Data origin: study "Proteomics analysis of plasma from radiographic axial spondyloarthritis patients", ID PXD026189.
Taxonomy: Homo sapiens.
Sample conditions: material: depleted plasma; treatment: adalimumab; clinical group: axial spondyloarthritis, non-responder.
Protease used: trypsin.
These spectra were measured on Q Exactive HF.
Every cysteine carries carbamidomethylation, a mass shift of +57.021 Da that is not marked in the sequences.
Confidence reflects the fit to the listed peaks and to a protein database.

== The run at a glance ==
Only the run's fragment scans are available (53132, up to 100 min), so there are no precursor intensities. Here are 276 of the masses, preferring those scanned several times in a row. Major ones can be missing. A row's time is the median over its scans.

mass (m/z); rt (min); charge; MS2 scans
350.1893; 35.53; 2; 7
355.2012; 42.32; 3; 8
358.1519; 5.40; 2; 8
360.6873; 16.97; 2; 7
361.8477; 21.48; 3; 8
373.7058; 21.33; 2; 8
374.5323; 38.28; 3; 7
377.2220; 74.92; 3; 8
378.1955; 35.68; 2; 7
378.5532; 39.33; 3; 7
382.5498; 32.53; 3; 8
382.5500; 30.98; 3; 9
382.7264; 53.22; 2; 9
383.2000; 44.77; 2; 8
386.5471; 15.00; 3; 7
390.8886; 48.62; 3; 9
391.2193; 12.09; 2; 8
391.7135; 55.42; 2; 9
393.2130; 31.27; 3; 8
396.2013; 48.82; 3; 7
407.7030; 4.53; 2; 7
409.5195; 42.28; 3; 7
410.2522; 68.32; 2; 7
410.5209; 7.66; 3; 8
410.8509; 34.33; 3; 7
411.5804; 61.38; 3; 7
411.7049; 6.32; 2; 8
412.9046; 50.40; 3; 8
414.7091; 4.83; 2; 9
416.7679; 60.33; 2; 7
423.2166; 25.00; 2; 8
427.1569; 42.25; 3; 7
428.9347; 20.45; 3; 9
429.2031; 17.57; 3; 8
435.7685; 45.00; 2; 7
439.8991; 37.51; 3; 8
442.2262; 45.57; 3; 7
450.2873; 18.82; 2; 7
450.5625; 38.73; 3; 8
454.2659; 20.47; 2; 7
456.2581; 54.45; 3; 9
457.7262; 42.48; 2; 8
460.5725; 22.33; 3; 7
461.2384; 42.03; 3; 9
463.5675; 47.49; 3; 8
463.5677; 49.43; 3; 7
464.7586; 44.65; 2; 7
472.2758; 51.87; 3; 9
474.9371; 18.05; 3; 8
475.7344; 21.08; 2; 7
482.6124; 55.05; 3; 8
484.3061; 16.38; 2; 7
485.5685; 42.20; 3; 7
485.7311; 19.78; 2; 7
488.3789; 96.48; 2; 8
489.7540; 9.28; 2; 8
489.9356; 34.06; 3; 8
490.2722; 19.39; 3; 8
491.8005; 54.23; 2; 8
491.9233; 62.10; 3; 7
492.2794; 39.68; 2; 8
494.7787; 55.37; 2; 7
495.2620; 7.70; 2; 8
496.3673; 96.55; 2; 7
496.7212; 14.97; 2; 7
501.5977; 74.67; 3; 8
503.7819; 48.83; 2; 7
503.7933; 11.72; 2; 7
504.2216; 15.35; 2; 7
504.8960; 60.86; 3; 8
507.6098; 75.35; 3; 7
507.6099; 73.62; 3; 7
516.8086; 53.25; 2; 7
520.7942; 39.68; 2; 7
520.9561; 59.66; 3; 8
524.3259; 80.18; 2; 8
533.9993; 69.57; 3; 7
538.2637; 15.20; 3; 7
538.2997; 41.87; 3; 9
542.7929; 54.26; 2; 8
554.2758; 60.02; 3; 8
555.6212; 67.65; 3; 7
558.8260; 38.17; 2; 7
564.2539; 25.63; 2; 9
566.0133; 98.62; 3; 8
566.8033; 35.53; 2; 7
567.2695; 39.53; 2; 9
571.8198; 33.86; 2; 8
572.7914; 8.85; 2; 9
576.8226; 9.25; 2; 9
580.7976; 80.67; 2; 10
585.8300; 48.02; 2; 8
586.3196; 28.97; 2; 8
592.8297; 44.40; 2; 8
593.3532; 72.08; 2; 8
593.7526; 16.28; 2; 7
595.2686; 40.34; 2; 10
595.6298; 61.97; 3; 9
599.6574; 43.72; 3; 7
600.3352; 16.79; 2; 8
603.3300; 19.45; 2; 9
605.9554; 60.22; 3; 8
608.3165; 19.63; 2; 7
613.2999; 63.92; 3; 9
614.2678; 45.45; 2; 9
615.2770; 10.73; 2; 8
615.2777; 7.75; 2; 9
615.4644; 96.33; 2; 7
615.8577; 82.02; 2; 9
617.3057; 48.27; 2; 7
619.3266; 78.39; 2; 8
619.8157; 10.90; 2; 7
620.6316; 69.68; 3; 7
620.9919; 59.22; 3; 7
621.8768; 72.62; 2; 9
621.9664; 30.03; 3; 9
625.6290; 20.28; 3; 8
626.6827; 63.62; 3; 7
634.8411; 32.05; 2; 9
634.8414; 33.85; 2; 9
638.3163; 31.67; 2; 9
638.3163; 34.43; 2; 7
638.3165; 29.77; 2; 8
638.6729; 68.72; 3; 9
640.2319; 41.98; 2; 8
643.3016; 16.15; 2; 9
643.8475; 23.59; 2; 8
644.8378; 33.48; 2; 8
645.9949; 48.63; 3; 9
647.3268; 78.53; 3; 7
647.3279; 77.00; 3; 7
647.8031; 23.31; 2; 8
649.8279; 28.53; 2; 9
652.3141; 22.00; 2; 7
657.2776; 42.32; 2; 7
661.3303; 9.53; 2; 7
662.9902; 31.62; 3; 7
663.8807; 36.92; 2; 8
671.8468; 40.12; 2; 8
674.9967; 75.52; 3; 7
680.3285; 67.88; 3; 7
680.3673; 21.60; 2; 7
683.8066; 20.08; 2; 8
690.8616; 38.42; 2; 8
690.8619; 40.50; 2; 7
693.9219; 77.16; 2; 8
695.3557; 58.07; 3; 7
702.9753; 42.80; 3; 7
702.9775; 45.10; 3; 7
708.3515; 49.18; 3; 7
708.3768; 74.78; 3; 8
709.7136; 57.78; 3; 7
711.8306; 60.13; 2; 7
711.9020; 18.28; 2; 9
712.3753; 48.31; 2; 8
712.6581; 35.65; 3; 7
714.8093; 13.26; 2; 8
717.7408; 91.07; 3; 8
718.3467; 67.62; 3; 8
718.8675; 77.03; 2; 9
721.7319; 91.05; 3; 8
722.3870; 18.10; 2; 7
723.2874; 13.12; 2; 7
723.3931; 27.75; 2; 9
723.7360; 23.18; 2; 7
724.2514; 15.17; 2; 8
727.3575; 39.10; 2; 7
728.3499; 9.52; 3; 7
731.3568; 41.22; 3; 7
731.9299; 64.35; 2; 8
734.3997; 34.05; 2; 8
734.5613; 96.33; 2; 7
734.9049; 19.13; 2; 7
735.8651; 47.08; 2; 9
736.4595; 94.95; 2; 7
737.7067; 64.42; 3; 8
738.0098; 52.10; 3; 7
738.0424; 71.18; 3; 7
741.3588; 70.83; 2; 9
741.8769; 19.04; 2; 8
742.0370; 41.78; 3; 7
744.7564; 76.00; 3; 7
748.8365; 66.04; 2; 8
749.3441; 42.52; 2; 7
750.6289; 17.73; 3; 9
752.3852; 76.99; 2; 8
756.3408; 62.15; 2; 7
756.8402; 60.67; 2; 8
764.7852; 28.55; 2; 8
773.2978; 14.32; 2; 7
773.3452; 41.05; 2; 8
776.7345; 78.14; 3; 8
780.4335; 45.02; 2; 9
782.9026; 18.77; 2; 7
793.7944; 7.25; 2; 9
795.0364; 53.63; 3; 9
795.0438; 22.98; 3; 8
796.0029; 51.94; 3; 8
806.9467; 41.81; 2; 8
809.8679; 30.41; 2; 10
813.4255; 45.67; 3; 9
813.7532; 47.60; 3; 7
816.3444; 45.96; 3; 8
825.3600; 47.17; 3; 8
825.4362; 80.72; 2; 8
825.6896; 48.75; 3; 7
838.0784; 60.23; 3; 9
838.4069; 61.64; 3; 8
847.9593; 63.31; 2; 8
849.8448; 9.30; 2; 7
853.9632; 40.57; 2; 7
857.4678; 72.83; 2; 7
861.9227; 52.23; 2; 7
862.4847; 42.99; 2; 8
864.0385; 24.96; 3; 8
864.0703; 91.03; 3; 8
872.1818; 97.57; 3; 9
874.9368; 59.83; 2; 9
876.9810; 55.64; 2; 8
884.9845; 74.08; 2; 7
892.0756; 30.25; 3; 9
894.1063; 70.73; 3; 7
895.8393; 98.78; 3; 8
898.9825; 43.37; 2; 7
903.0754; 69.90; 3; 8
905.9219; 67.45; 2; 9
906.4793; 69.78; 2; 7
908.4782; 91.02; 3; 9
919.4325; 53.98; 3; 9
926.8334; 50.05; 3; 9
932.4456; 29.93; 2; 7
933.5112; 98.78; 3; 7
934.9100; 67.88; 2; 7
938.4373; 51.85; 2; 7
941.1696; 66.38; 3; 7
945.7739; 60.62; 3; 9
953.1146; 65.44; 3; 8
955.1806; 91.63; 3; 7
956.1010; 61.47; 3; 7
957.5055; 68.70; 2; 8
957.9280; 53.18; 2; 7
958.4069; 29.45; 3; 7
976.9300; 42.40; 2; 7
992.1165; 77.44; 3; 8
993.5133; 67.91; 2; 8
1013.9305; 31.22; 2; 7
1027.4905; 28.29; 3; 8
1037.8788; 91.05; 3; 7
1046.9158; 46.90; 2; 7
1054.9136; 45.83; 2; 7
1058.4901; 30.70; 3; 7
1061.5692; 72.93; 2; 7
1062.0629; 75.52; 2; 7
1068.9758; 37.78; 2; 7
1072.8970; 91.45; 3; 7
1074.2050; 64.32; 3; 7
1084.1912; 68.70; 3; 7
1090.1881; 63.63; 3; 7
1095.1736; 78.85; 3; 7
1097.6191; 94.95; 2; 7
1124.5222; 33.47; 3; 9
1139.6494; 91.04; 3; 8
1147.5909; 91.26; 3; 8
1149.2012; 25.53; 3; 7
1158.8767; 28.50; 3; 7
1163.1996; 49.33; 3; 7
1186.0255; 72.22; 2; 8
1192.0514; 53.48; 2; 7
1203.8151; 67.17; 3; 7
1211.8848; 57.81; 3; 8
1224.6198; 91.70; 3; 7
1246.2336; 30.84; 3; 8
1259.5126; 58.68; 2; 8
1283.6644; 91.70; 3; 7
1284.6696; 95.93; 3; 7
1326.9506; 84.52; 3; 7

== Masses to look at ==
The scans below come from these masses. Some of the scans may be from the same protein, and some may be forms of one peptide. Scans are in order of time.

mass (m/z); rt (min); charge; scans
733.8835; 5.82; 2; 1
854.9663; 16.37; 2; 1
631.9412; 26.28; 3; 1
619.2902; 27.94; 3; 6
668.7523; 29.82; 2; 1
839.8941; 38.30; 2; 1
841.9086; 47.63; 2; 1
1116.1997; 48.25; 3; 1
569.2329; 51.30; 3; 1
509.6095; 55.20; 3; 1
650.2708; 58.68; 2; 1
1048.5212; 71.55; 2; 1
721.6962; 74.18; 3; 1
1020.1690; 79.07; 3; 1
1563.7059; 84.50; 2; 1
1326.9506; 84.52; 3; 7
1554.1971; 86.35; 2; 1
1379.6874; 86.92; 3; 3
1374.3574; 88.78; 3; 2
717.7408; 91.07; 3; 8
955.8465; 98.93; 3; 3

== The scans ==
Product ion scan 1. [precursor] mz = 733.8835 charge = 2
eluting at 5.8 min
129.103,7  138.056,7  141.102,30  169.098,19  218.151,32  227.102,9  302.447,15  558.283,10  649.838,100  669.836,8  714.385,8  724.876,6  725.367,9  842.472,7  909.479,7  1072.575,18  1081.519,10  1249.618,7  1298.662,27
Rank 1: PAPETEKRPQDAK, probability 0.99
From: Complement C3 (C3, P01024)
Peak identities: y1-H2O 129.10, a2 141.10, b2 169.10, y2 218.15, PE internal 227.10, y5 558.28, y11^2 649.84, y6 714.39, prec-H2O^2 724.88, prec-NH3^2 725.37, y7 842.47, b8 909.48, y9 1072.58, b11 1249.62, y11 1298.66

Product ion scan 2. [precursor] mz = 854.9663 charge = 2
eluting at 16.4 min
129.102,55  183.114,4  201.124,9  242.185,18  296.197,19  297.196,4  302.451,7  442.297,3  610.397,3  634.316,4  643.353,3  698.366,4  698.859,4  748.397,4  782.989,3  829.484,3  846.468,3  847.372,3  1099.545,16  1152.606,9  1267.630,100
Rank 1: VTIKPAPETEKRPQD, probability 0.90
From: Complement C3 (C3, P01024)
Peak identities: b2-H2O 183.11, b2 201.12, IK internal 242.19, b3-H2O 296.20, b4 442.30, b6 610.40, y11^2 634.32, y5 643.35, y12^2 698.37, prec-NH3^2 846.47, y9 1099.55, y11 1267.63

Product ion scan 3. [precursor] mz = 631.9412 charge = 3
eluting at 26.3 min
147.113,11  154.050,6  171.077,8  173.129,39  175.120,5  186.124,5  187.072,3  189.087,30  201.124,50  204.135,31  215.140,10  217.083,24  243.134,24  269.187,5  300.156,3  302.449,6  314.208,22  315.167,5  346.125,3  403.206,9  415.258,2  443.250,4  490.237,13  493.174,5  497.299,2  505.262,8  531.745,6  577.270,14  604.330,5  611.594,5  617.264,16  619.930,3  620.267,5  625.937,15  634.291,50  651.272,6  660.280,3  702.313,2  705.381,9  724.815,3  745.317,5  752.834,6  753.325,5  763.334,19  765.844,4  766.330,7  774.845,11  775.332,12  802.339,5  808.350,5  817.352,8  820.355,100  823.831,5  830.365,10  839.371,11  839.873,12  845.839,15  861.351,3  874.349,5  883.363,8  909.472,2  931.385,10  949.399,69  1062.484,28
Rank 1: SEETKENEGFTVTAEGK + a potassium ion in place of a proton (+37.956 Da) (site open), probability 0.90
From: Complement C3 (C3, P01024)
Peak identities: y1 147.11, y2-H2O 186.12, a2 189.09, y2 204.14, b2 217.08, y3-H2O 315.17, b3 346.13, b8^2 493.17, y5 505.26, y6 604.33, prec-H2O^3 625.94, y12-H2O^2 651.27, y12^2 660.28, y7 705.38, y14-H2O^2 765.84, y14-NH3^2 766.33, y14^2 774.85, y15-H2O^2 830.37, y15^2 839.37, y15^2 13C 839.87, b15^2 845.84, b16^2 874.35, y9 909.47

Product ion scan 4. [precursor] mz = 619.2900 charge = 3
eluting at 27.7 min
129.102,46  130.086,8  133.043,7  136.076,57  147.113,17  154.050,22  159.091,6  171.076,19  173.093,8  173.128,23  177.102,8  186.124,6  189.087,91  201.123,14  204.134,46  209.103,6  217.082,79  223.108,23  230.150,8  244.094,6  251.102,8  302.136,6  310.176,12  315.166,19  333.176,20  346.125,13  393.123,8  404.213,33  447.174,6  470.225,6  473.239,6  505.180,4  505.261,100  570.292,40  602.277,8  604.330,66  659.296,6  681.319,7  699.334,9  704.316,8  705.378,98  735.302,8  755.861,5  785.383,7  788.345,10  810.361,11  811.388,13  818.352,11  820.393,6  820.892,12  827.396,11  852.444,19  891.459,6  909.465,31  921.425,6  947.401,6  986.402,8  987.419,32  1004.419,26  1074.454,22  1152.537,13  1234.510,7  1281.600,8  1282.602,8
Compared with scan 3, the neutral mass is about 37.95 Da lighter. The peaks in common include scan 3's b2, b3, y1, y2, y5, y6, y7 and y9. Moved by the same mass, divided by the ion's charge: that scan's y15^2 to 820.39.
Rank 1: SEETKENEGFTVTAEGK, probability 0.99
From: Complement C3 (C3, P01024)
Peak identities: y1-H2O 129.10, y1-NH3 130.09, y1 147.11, TA internal 173.09, TV-CO internal 173.13, y2-H2O 186.12, a2 189.09, TV internal 201.12, y2 204.13, b2 217.08, TK internal 230.15, EN internal 244.09, TAE internal 302.14, y3-H2O 315.17, y3 333.18, b3 346.13, y4 404.21, b4 447.17, TKEN internal 473.24, y5 505.26, y6 604.33, b6 704.32, y7 705.38, y15-H2O^2 811.39, b7 818.35, y15^2 820.39, y15^2 13C 820.89, y8 852.44, y9-H2O 891.46, y9 909.47, b8 947.40, b9-H2O 986.40, b9 1004.42, b11-H2O 1234.51, y12 1281.60, y12 13C 1282.60

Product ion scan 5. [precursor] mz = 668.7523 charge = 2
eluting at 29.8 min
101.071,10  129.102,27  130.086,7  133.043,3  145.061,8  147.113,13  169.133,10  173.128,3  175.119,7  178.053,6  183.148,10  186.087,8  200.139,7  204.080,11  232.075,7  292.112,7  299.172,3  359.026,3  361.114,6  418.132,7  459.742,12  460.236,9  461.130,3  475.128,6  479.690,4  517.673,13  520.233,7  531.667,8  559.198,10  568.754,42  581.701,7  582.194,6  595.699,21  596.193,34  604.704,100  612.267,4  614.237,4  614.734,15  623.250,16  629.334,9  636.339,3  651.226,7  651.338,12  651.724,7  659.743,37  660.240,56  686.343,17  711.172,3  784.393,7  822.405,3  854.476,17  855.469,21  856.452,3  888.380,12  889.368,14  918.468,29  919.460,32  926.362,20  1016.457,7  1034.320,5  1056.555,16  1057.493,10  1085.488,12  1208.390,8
Rank 1: no reliable match

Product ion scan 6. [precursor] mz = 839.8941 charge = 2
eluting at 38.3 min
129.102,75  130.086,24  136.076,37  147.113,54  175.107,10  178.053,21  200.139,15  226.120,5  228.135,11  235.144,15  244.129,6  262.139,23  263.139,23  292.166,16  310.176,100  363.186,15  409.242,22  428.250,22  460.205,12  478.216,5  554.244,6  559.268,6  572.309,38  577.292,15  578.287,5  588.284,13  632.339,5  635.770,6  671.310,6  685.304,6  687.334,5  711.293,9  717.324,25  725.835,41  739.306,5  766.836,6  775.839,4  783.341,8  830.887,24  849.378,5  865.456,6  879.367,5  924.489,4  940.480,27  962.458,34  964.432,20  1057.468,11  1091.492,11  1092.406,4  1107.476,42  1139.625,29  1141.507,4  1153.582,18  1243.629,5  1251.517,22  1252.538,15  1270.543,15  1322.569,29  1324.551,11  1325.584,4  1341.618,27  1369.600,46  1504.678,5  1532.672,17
Rank 1: LDKACEPGVDYVYK + a sodium ion in place of a proton (+21.982 Da) (site open), probability 0.90
From: Complement C3 (C3, P01024)
Peak identities: y1-H2O 129.10, y1-NH3 130.09, Y immonium 136.08, y1 147.11, KA internal 200.14, YV-CO internal 235.14, DK internal 244.13, YV internal 263.14, y2-H2O 292.17, y2 310.18, y3 409.24, b4 428.25, b10^2 554.24, y4 572.31, b5 588.28, b11^2 635.77, b12^2 685.30, y5 687.33, y12-NH3^2 717.32, y12^2 725.84, b6 739.31, b13^2 766.84, y13^2 783.34, prec-H2O^2 830.89, y8 940.48, y9 1091.49, b10 1107.48, y10 1251.52, b11-H2O 1252.54, b11 1270.54, y11 1322.57, a12 1341.62, b12 1369.60, a13 1504.68, b13 1532.67

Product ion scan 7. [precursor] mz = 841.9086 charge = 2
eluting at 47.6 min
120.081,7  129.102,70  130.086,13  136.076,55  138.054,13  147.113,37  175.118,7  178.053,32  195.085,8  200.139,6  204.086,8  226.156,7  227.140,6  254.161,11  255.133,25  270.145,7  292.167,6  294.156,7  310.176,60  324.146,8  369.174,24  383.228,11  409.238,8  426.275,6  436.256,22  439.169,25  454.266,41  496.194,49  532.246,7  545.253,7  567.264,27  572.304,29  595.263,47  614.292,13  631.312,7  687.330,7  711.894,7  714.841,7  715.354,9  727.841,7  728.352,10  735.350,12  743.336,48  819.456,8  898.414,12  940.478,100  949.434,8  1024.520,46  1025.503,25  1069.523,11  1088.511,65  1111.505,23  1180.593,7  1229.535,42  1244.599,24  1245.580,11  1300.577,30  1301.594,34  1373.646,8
Against scan 6, this peptide measures about 4.03 Da heavier. Shared peaks include that scan's y1, y2, y3, y4, y5 and y8. Moved by the same mass: that scan's b6 to 743.34, b10 to 1111.51, b12 to 1373.65.
Rank 1: [Delta:H(2)C(2)]-LDKACEPGVDYVYK, probability 0.85
From: Complement C3 (C3, P01024)
Peak identities: y1-H2O 129.10, y1-NH3 130.09, Y immonium 136.08, y1 147.11, KA internal 200.14, a2 227.14, b2 255.13, y2 310.18, PGVD internal 369.17, b3 383.23, y3 409.24, b4-H2O 436.26, b4 454.27, y4 572.30, b5 614.29, y5 687.33, y12^2 714.84, b6 743.34, y8 940.48, y9 1069.52, b10 1111.51, y10 1229.54, y11 1300.58, b12 1373.65

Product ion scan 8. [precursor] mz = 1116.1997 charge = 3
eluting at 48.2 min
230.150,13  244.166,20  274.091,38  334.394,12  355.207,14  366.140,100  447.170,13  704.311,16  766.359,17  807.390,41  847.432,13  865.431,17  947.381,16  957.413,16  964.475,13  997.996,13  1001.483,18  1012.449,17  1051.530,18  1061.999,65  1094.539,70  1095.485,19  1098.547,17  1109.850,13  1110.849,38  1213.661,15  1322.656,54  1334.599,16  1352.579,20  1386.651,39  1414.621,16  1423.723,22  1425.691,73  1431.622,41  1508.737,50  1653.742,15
Rank 1: SEETKENEGFTVTAEGKGQ[Deamidated]GTLSVVTM[Oxidation]YHAK picked at isotope +1, probability 0.55; else SEETKEN[Deamidated]EGFTVTAEGKGQ[Deamidated]GTLSVVTM[Oxidation]YHAK, probability 0.15
A deamidated peptide is hard to tell from a heavier isotope of the unmodified one.
From: Complement C3 (C3, P01024), if the peptide is right
Peak identities (best match): y3 355.21, b4 447.17, b6 704.31, y6 766.36, y16^2 847.43, y7 865.43, b8 947.38, y8 964.48, y19^2 998.00, b19^2 1012.45, y9 1051.53, prec-H2O^3 1109.85, y12 1322.66, b12-NH3 1334.60, y14 1508.74

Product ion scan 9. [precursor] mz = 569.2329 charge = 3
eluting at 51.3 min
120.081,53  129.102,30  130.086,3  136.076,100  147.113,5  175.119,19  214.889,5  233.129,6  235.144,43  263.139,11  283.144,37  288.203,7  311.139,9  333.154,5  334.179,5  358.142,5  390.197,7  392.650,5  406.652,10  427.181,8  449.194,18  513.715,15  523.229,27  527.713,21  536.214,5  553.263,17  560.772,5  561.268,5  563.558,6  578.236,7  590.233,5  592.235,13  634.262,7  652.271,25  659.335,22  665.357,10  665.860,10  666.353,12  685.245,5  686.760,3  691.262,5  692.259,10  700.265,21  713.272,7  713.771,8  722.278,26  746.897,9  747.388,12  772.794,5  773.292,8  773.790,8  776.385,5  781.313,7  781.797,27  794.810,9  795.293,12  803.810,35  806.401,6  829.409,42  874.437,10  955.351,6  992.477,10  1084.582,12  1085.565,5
Rank 1: VYAYYNLEESCTR with a calcium ion in place of two protons (+37.947 Da) (unlocalised), probability 0.90
From: Complement C3 (C3, P01024)
Peak identities: Y immonium 136.08, y1 175.12, a2 235.14, b2 263.14, b3 334.18, y4 523.23, prec-NH3^3 563.56, y5-H2O 634.26, y5 652.27, y10^2 686.76, y11-H2O^2 713.27, y11-NH3^2 713.77, y11^2 722.28, y12-H2O^2 794.81, y12-NH3^2 795.29, y12^2 803.81

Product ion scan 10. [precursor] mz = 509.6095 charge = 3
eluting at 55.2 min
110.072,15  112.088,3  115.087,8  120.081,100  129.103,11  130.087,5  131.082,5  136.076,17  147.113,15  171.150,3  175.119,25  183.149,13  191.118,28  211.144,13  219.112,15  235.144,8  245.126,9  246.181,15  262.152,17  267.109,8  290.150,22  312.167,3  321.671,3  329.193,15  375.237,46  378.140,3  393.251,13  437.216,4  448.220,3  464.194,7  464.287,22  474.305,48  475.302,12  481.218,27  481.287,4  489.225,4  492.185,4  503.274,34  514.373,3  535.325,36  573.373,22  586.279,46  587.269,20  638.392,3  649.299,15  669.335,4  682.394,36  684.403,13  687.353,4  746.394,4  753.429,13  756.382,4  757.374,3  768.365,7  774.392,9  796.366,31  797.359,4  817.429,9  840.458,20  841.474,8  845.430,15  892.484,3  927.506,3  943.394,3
Rank 1: AFRQPSSAFAAFVK, probability 0.99
From: Complement C3 (C3, P01024)
Peak identities: R-NH3 immonium 112.09, F immonium 120.08, y1-H2O 129.10, y1-NH3 130.09, y1 147.11, a2 191.12, b2 219.11, y2 246.18, AFA internal 290.15, y3-H2O 375.24, y3 393.25, FAAF internal 437.22, y4 464.29, b4 503.27, y5 535.33, y6 682.39, b6 687.35, a7 746.39, y7 753.43, b7-H2O 756.38, b7-NH3 757.37, b7 774.39, a8 817.43, y8 840.46, b8 845.43, y9 927.51

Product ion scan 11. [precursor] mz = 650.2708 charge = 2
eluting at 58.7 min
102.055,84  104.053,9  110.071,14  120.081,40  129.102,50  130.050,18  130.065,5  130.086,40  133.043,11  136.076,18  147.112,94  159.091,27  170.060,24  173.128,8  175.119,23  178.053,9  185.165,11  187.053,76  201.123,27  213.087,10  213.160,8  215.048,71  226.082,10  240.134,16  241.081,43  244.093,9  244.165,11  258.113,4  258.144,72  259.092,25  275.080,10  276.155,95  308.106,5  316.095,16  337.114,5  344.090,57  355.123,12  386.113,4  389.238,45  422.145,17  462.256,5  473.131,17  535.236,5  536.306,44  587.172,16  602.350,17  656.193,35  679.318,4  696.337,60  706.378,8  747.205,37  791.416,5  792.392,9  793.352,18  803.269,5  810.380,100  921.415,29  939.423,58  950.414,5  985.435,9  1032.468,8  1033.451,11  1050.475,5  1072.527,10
Rank 1: CAEENCFIQ[Deamidated]K, probability 0.99
From: Complement C3 (C3, P01024)
Peak identities: E immonium 102.06, F immonium 120.08, y1-H2O 129.10, y1-NH3 130.09, a1 133.04, y1 147.11, EN-H2O internal 226.08, EE-H2O internal 241.08, EN internal 244.09, y2-H2O 258.14, EE internal 259.09, NC internal 275.08, y2 276.16, CF internal 308.11, y3 389.24, NCFI internal 535.24, y4 536.31, b5-NH3 587.17, y5 696.34, b6-NH3 747.21, y6-NH3 793.35, y6 810.38, y7-H2O 921.42, y7 939.42

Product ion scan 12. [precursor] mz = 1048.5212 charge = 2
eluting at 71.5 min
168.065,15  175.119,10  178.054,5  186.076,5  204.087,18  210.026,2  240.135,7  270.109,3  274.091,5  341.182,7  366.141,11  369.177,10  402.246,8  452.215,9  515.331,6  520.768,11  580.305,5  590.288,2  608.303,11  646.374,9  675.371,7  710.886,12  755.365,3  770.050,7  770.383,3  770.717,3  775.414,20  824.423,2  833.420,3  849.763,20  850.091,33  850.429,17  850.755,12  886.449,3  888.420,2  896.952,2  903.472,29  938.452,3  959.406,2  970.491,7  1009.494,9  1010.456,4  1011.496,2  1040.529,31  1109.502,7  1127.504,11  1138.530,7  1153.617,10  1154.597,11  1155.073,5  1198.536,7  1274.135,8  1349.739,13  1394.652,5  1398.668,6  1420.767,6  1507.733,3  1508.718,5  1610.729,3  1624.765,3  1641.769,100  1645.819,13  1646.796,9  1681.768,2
Rank 1: GVFQEDAPVIHQEMIGGLR, probability 0.90
From: Complement C3 (C3, P01024)
Peak identities: y1 175.12, y4 402.25, y5 515.33, y9^2 520.77, y6 646.37, y12^2 675.37, y13^2 710.89, y7 775.41, y15-NH3^2 824.42, y8-NH3 886.45, y16^2 896.95, y8 903.47, y17^2 970.49, y18-NH3^2 1011.50, y9 1040.53, y10 1153.62, y12 1349.74, y13 1420.77

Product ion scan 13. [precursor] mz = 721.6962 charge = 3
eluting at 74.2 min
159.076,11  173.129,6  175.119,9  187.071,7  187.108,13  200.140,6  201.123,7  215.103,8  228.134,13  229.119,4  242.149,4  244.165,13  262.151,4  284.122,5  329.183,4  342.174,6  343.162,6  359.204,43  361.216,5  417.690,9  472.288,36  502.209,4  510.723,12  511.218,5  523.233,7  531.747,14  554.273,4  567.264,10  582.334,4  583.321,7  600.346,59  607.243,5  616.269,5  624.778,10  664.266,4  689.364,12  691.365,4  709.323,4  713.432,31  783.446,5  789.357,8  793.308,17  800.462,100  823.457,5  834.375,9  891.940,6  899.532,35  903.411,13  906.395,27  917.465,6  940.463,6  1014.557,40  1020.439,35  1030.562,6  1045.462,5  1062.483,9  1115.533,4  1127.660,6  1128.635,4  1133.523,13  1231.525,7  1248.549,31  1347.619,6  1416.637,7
Rank 1: none found

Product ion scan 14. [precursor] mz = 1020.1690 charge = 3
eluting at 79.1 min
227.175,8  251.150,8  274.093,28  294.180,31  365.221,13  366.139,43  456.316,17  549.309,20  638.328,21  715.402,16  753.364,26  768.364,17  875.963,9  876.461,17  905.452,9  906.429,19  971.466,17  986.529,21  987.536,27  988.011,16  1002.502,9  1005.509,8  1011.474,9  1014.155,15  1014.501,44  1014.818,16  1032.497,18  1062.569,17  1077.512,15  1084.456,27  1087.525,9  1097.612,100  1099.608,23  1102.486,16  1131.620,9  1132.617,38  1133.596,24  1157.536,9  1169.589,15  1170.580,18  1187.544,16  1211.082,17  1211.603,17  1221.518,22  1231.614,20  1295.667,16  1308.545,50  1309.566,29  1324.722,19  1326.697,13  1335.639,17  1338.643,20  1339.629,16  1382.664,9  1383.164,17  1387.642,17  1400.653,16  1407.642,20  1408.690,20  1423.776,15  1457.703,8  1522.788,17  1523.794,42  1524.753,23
Rank 1: AFSDRN[Deamidated]TLIIYLDKVSHSEDDCLAFK, probability 0.80
From: Complement C3 (C3, P01024), if the peptide is right
Peak identities: LI internal 227.18, y2 294.18, y3 365.22, y5 638.33, y6 753.36, y13^2 768.36, b15^2 875.96, b15^2 13C 876.46, b8 906.43, b17^2 988.01, b9-NH3 1002.50, y17-H2O^2 1011.47, prec-H2O^3 1014.16, prec-NH3^3 1014.50, y9 1084.46, b19-NH3^2 1087.53, b10 1132.62, y19^2 1133.60, b21^2 1211.08, y10 1221.52, b11 1295.67, y11 1308.55, b23-H2O^2 1338.64, b24^2 1383.16, y12 1407.64, b13 1523.79

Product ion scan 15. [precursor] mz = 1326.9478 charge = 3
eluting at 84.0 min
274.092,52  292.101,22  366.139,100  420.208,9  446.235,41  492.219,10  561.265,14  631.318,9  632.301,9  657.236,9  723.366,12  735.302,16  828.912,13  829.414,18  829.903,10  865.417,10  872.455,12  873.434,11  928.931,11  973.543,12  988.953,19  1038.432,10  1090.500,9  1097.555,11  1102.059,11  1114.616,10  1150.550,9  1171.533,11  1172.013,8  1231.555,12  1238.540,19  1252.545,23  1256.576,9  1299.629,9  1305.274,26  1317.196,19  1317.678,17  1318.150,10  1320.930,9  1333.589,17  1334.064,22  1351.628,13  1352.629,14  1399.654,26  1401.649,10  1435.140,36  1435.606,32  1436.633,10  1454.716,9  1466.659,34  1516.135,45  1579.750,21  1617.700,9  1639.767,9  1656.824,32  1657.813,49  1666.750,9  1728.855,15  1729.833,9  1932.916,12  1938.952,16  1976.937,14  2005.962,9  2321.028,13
Rank 1: YRGDQDATMSILDISMM[Oxidation]TGFAPDTDDLKQLAN[Deamidated]GVDR picked at isotope +1, probability 0.90
From: Complement C3 (C3, P01024)
Peak identities: y4 446.24, b4 492.22, y5 561.27, y6 632.30, y13^2 723.37, b6 735.30, y15^2 829.41, y8 873.43, b9 1038.43, y10 1114.62, b11 1238.54, y23^2 1256.58, prec-CH4SO^3 1305.27, prec-NH3^3 1320.93, b12 1351.63, b12 13C 1352.63, b13 1466.66, b14 1579.75, y15-H2O 1639.77, y15 1657.81, b15 1666.75, y16 1728.86, y18 1932.92, b21 2321.03

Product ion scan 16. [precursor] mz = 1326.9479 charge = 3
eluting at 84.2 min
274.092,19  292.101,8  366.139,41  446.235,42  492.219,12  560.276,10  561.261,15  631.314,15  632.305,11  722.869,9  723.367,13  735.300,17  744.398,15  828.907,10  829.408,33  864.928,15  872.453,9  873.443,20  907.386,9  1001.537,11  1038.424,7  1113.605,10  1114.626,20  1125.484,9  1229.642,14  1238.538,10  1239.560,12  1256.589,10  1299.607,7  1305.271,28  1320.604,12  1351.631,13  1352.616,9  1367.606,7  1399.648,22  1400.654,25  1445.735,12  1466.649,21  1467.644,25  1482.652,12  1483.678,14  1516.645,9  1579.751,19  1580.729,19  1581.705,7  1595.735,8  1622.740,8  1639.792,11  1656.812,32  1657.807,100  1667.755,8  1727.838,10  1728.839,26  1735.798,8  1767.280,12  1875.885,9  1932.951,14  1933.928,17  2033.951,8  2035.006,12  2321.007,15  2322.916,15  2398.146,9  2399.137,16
Rank 1: YRGDQDATMSILDISMM[Oxidation]TGFAPDTDDLKQ[Deamidated]LANGVDR picked at isotope +1, probability 0.90
From: Complement C3 (C3, P01024)
Peak identities: y4 446.24, b4 492.22, y5 560.28, y6 631.31, y13^2 723.37, b6 735.30, y7 744.40, y15^2 829.41, y16^2 864.93, y8 873.44, b8 907.39, y9 1001.54, b9 1038.42, y10 1114.63, b10 1125.48, y11 1229.64, b11 1238.54, y23^2 1256.59, prec-CH4SO^3 1305.27, prec-H2O^3 1320.60, b12 1351.63, y13 1445.74, b13 1466.65, b13 13C 1467.64, b14 1579.75, y15-H2O 1639.79, y15 1657.81, y16 1728.84, y17 1875.89, y18 1932.95, y19 2033.95, b21 2321.01

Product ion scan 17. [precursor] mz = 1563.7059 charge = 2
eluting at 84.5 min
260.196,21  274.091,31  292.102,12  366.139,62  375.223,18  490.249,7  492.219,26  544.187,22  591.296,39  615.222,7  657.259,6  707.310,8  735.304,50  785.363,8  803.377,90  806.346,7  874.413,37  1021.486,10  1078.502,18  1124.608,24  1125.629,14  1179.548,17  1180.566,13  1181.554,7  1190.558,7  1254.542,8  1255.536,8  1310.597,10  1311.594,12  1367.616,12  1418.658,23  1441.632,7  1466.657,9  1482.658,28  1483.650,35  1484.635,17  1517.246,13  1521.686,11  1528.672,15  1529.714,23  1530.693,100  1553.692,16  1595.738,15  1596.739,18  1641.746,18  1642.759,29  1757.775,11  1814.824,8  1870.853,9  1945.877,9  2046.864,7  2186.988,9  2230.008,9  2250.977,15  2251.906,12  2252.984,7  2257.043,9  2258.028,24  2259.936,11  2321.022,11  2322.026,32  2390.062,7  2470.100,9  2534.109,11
Rank 1: YRGDQDATM[Oxidation]SILDISMMTGFAPDTDDLK picked at isotope +3, probability 0.99
From: Complement C3 (C3, P01024)
Peak identities: y2 260.20, y3 375.22, y4 490.25, b4 492.22, PDTDD internal 544.19, y5 591.30, a6 707.31, b6 735.30, y7-H2O 785.36, y7 803.38, b7 806.35, y8 874.41, y9 1021.49, y10 1078.50, y11 1179.55, b11 1254.54, b11 13C 1255.54, y12 1310.60, y12 13C 1311.59, b12 1367.62, b13-CH4SO 1418.66, y13 1441.63, b13 1482.66, b13 13C 1483.65, y14 1528.67, prec-NH3^2 1553.69, b14 1595.74, b14 13C 1596.74, y15 1641.75, y15 13C 1642.76, b21 2321.02, b21 13C 2322.03

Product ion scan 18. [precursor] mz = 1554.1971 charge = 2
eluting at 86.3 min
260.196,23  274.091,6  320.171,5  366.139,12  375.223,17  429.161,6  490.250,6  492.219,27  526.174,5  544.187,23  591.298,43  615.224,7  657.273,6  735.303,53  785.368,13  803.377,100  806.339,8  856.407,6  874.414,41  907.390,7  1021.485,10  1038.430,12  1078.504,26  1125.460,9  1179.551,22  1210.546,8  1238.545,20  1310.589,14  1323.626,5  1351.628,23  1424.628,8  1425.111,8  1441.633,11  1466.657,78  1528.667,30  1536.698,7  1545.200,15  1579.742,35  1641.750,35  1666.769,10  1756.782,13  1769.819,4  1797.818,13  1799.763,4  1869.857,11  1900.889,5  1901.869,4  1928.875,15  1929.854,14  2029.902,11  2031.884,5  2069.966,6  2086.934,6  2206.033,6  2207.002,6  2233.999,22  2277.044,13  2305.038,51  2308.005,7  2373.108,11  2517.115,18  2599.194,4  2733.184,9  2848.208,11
Rank 1: YRGDQDATMSILDISMMTGFAPDTDDLK, probability 0.99
From: Complement C3 (C3, P01024)
Peak identities: y2 260.20, b2 320.17, y3 375.22, PDTD internal 429.16, y4 490.25, b4 492.22, PDTDD internal 544.19, y5 591.30, PDTDDL internal 657.27, b6 735.30, y7-H2O 785.37, y7 803.38, b7 806.34, y8-H2O 856.41, y8 874.41, b8 907.39, y9 1021.49, b9 1038.43, y10 1078.50, b10 1125.46, y11 1179.55, a11 1210.55, b11 1238.55, y12 1310.59, a12 1323.63, b12 1351.63, y13 1441.63, b13 1466.66, y14 1528.67, prec-H2O^2 1545.20, b14 1579.74, y15 1641.75, b15 1666.77, y16 1756.78, a16 1769.82, b16 1797.82, y17 1869.86, b18 2029.90, y19 2069.97, b19 2086.93, b20 2234.00, a21 2277.04, b21 2305.04, y22 2373.11, b23 2517.12, b25 2733.18, b26 2848.21

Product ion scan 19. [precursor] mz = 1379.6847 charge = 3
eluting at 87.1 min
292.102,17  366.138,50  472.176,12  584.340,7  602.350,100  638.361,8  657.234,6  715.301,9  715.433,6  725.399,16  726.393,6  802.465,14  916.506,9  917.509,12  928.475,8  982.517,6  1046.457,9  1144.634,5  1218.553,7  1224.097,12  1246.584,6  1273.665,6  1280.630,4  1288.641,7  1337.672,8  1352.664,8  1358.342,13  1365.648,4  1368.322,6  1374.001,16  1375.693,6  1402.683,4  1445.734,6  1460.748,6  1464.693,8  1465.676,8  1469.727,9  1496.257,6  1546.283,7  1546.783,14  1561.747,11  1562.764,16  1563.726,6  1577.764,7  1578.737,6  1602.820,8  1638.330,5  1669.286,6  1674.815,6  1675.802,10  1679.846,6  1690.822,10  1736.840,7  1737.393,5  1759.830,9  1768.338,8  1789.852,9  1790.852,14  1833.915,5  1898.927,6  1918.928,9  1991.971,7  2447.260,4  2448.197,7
Rank 1: NNNEKDM[Oxidation]ALTAFVLISLQEAKDICEEQ[Deamidated]VNSLPGSITK, probability 0.80; else NNNEKDM[Oxidation]ALTAFVLISLQ[Deamidated]EAKDICEEQVNSLPGSITK, probability 0.10
These differ only in where the modification sits.
From: Complement C3 (C3, P01024)
Peak identities (best match): b4 472.18, y6-H2O 584.34, y6 602.35, b6 715.30, y7 715.43, y8 802.47, y9 916.51, b9 1046.46, y11 1144.63, b11 1218.55, y22^2 1224.10, y12 1273.67, y23^2 1280.63, prec-CH4SO^3 1358.34, prec-NH3^3 1374.00, y13 1402.68, b13 1464.69, y28^2 1546.28, y28^2 13C 1546.78, b27^2 1561.75, y14 1562.76, b14 1577.76, y29^2 1602.82, y30^2 1638.33, y15 1675.80, b15 1690.82, b31-NH3^2 1759.83, b31^2 1768.34, y16 1790.85, y17 1918.93

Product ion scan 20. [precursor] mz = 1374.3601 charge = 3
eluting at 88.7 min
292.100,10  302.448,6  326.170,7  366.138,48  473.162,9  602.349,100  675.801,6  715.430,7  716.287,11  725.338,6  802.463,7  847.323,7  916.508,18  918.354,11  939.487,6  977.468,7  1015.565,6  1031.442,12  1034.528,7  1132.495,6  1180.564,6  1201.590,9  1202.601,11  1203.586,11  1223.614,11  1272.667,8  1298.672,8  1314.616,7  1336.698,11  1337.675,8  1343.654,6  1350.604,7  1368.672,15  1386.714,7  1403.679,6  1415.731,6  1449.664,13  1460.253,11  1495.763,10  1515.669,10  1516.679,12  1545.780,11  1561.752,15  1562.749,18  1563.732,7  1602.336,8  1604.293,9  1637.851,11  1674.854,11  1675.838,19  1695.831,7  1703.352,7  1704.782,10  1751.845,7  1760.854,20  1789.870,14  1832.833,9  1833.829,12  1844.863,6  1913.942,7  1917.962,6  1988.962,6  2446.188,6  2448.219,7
Rank 1: NN[Deamidated]NEKDMALTAFVLISLQEAKDICEEQVNSLPGSITK, probability 0.45; else N[Deamidated]NNEKDMALTAFVLISLQEAKDICEEQVNSLPGSITK, probability 0.30; else NNN[Deamidated]EKDMALTAFVLISLQEAKDICEEQVNSLPGSITK, probability 0.25
These differ only in where the modification sits.
From: Complement C3 (C3, P01024)
Peak identities (best match): b4 473.16, y6 602.35, b12^2 675.80, y7 715.43, b6 716.29, b13^2 725.34, y8 802.46, b7 847.32, y9 916.51, b8 918.35, y10 1015.57, b9 1031.44, b10 1132.50, y22^2 1223.61, y12 1272.67, y24^2 1336.70, b12 1350.60, prec-NH3^3 1368.67, b13 1449.66, y28^2 1545.78, y14 1561.75, b14 1562.75, y29^2 1602.34, y30^2 1637.85, y15 1674.85, b15 1675.84, y31^2 1703.35, b31-NH3^2 1751.85, y16 1789.87, y17 1917.96, y18 1988.96, y22 2446.19

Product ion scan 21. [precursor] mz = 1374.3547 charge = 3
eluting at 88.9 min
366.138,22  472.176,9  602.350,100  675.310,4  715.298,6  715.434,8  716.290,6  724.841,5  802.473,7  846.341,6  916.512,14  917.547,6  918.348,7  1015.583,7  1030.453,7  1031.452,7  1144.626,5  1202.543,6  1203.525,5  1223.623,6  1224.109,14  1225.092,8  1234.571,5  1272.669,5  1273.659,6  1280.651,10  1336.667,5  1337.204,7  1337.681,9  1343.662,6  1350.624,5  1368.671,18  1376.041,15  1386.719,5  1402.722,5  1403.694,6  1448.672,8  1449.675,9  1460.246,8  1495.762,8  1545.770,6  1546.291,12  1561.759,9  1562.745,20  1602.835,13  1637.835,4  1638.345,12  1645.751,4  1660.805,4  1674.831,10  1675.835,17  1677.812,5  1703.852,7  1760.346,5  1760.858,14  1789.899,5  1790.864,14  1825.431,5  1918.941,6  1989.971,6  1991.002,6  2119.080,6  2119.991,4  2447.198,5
Rank 1: NNNEKDMALTAFVLISLQEAKDICEEQ[Deamidated]VNSLPGSITK, probability 0.98
From: Complement C3 (C3, P01024)
Peak identities: b4 472.18, y6 602.35, b12^2 675.31, b6 715.30, y7 715.43, b13^2 724.84, y8 802.47, b7 846.34, y9 916.51, y10 1015.58, b9 1030.45, b9 13C 1031.45, y11 1144.63, b11 1202.54, b22^2 1223.62, y22^2 1224.11, y12 1273.66, y23^2 1280.65, y24^2 1337.20, prec-NH3^3 1368.67, y25^2 1386.72, y13 1402.72, b13 1448.67, b13 13C 1449.68, y26^2 1460.25, y27^2 1495.76, y28^2 1546.29, b14 1561.76, y14 1562.75, y29^2 1602.84, y30^2 1638.35, b15 1674.83, y15 1675.84, y31^2 1703.85, b31^2 1760.35, b31^2 13C 1760.86, y16 1790.86, y33^2 1825.43, y17 1918.94, y18 1989.97, y22 2447.20

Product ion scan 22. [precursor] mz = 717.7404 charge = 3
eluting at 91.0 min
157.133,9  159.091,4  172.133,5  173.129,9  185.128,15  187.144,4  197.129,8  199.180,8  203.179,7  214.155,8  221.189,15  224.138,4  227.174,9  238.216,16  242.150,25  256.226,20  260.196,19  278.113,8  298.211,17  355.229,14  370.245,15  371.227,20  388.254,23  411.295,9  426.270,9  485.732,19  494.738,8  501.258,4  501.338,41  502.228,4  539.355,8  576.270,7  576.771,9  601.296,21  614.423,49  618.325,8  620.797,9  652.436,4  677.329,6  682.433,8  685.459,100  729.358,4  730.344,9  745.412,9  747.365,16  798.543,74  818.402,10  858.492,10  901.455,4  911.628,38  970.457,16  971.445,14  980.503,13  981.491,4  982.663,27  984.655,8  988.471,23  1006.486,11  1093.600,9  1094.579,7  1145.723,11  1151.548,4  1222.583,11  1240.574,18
Rank 1: QLYNVEATSYALLALLQLK, probability 0.99
From: Complement C3 (C3, P01024)
Peak identities: AL-CO internal 157.13, AL internal 185.13, LL-CO internal 199.18, a2 214.16, b2-H2O 224.14, LL internal 227.17, b2 242.15, y2 260.20, YN internal 278.11, ALL internal 298.21, y3-H2O 370.25, y3-NH3 371.23, y3 388.25, LLAL internal 411.30, ALLQ internal 426.27, y4 501.34, b4-NH3 502.23, b5-NH3 601.30, y5 614.42, b5 618.33, y6 685.46, b6-H2O 729.36, b6-NH3 730.34, b6 747.37, y7 798.54, b7 818.40, y8 911.63, y9 982.66, b9-H2O 988.47, b9 1006.49, y10 1145.72, b11 1240.57

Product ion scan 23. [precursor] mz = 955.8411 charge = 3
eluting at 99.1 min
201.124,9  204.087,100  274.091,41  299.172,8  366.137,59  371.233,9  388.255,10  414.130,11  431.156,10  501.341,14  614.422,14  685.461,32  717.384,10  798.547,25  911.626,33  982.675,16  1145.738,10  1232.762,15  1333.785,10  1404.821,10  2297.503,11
Rank 1: WEDPGKQLYN[Deamidated]VEATSYALLALLQLK picked at isotope +1, probability 0.70; else WEDPGKQ[Deamidated]LYNVEATSYALLALLQLK picked at isotope +1, probability 0.15
From: Complement C3 (C3, P01024)
Peak identities (best match): y3-NH3 371.23, y3 388.26, b3 431.16, y4 501.34, y5 614.42, y6 685.46, y7 798.55, y8 911.63, y9 982.68, y10 1145.74, y11 1232.76, y12 1333.79, y13 1404.82

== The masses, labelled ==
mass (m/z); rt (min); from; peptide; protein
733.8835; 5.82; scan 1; PAPETEKRPQDAK; C3
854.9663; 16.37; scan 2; VTIKPAPETEKRPQD; C3
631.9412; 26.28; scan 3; SEETKENEGFTVTAEGK plus a potassium ion in place of a proton (+37.956 Da), site not determined; C3
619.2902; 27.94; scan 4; SEETKENEGFTVTAEGK; C3
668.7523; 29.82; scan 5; unknown; -
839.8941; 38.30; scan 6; LDKACEPGVDYVYK + a sodium ion in place of a proton (+21.982 Da) (site open); C3
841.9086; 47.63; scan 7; [Delta:H(2)C(2)]-LDKACEPGVDYVYK; C3
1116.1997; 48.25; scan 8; SEETKENEGFTVTAEGKGQ[Deamidated]GTLSVVTM[Oxidation]YHAK picked at isotope +1 (uncertain); C3, if the peptide is right
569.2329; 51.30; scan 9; VYAYYNLEESCTR plus a calcium ion in place of two protons (+37.947 Da), site not determined; C3
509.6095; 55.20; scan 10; AFRQPSSAFAAFVK; C3
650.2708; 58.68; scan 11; CAEENCFIQ[Deamidated]K; C3
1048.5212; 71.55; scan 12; GVFQEDAPVIHQEMIGGLR; C3
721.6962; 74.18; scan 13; unknown; -
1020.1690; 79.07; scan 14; AFSDRN[Deamidated]TLIIYLDKVSHSEDDCLAFK (uncertain); C3, if the peptide is right
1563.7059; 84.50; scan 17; YRGDQDATM[Oxidation]SILDISMMTGFAPDTDDLK picked at isotope +3; C3
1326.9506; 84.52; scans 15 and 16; YRGDQDATMSILDISMM[Oxidation]TGFAPDTDDLKQLAN[Deamidated]GVDR picked at isotope +1; C3
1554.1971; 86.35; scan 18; YRGDQDATMSILDISMMTGFAPDTDDLK; C3
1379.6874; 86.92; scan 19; NNNEKDM[Oxidation]ALTAFVLISLQEAKDICEEQ[Deamidated]VNSLPGSITK (site uncertain); C3
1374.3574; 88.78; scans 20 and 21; NNNEKDMALTAFVLISLQEAKDICEEQ[Deamidated]VNSLPGSITK; C3
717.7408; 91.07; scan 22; QLYNVEATSYALLALLQLK; C3
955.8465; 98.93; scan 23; WEDPGKQLYN[Deamidated]VEATSYALLALLQLK picked at isotope +1 (uncertain); C3

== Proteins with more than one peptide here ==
- Scans 1, 2, 3, 4, 6, 7, 9, 10, 11, 12, 15, 16, 17, 18, 19, 20, 21, 22 and 23: 13 peptides of Complement C3 (C3, P01024). These scans cover residues 1058-1071, 1116-1171, 1220-1244, 1321-1337, 1365-1381, 1392-1427, 1479-1491, 1513-1522 and 1533-1546 of its 1663 residues. Scans 8 and 14 may belong here too.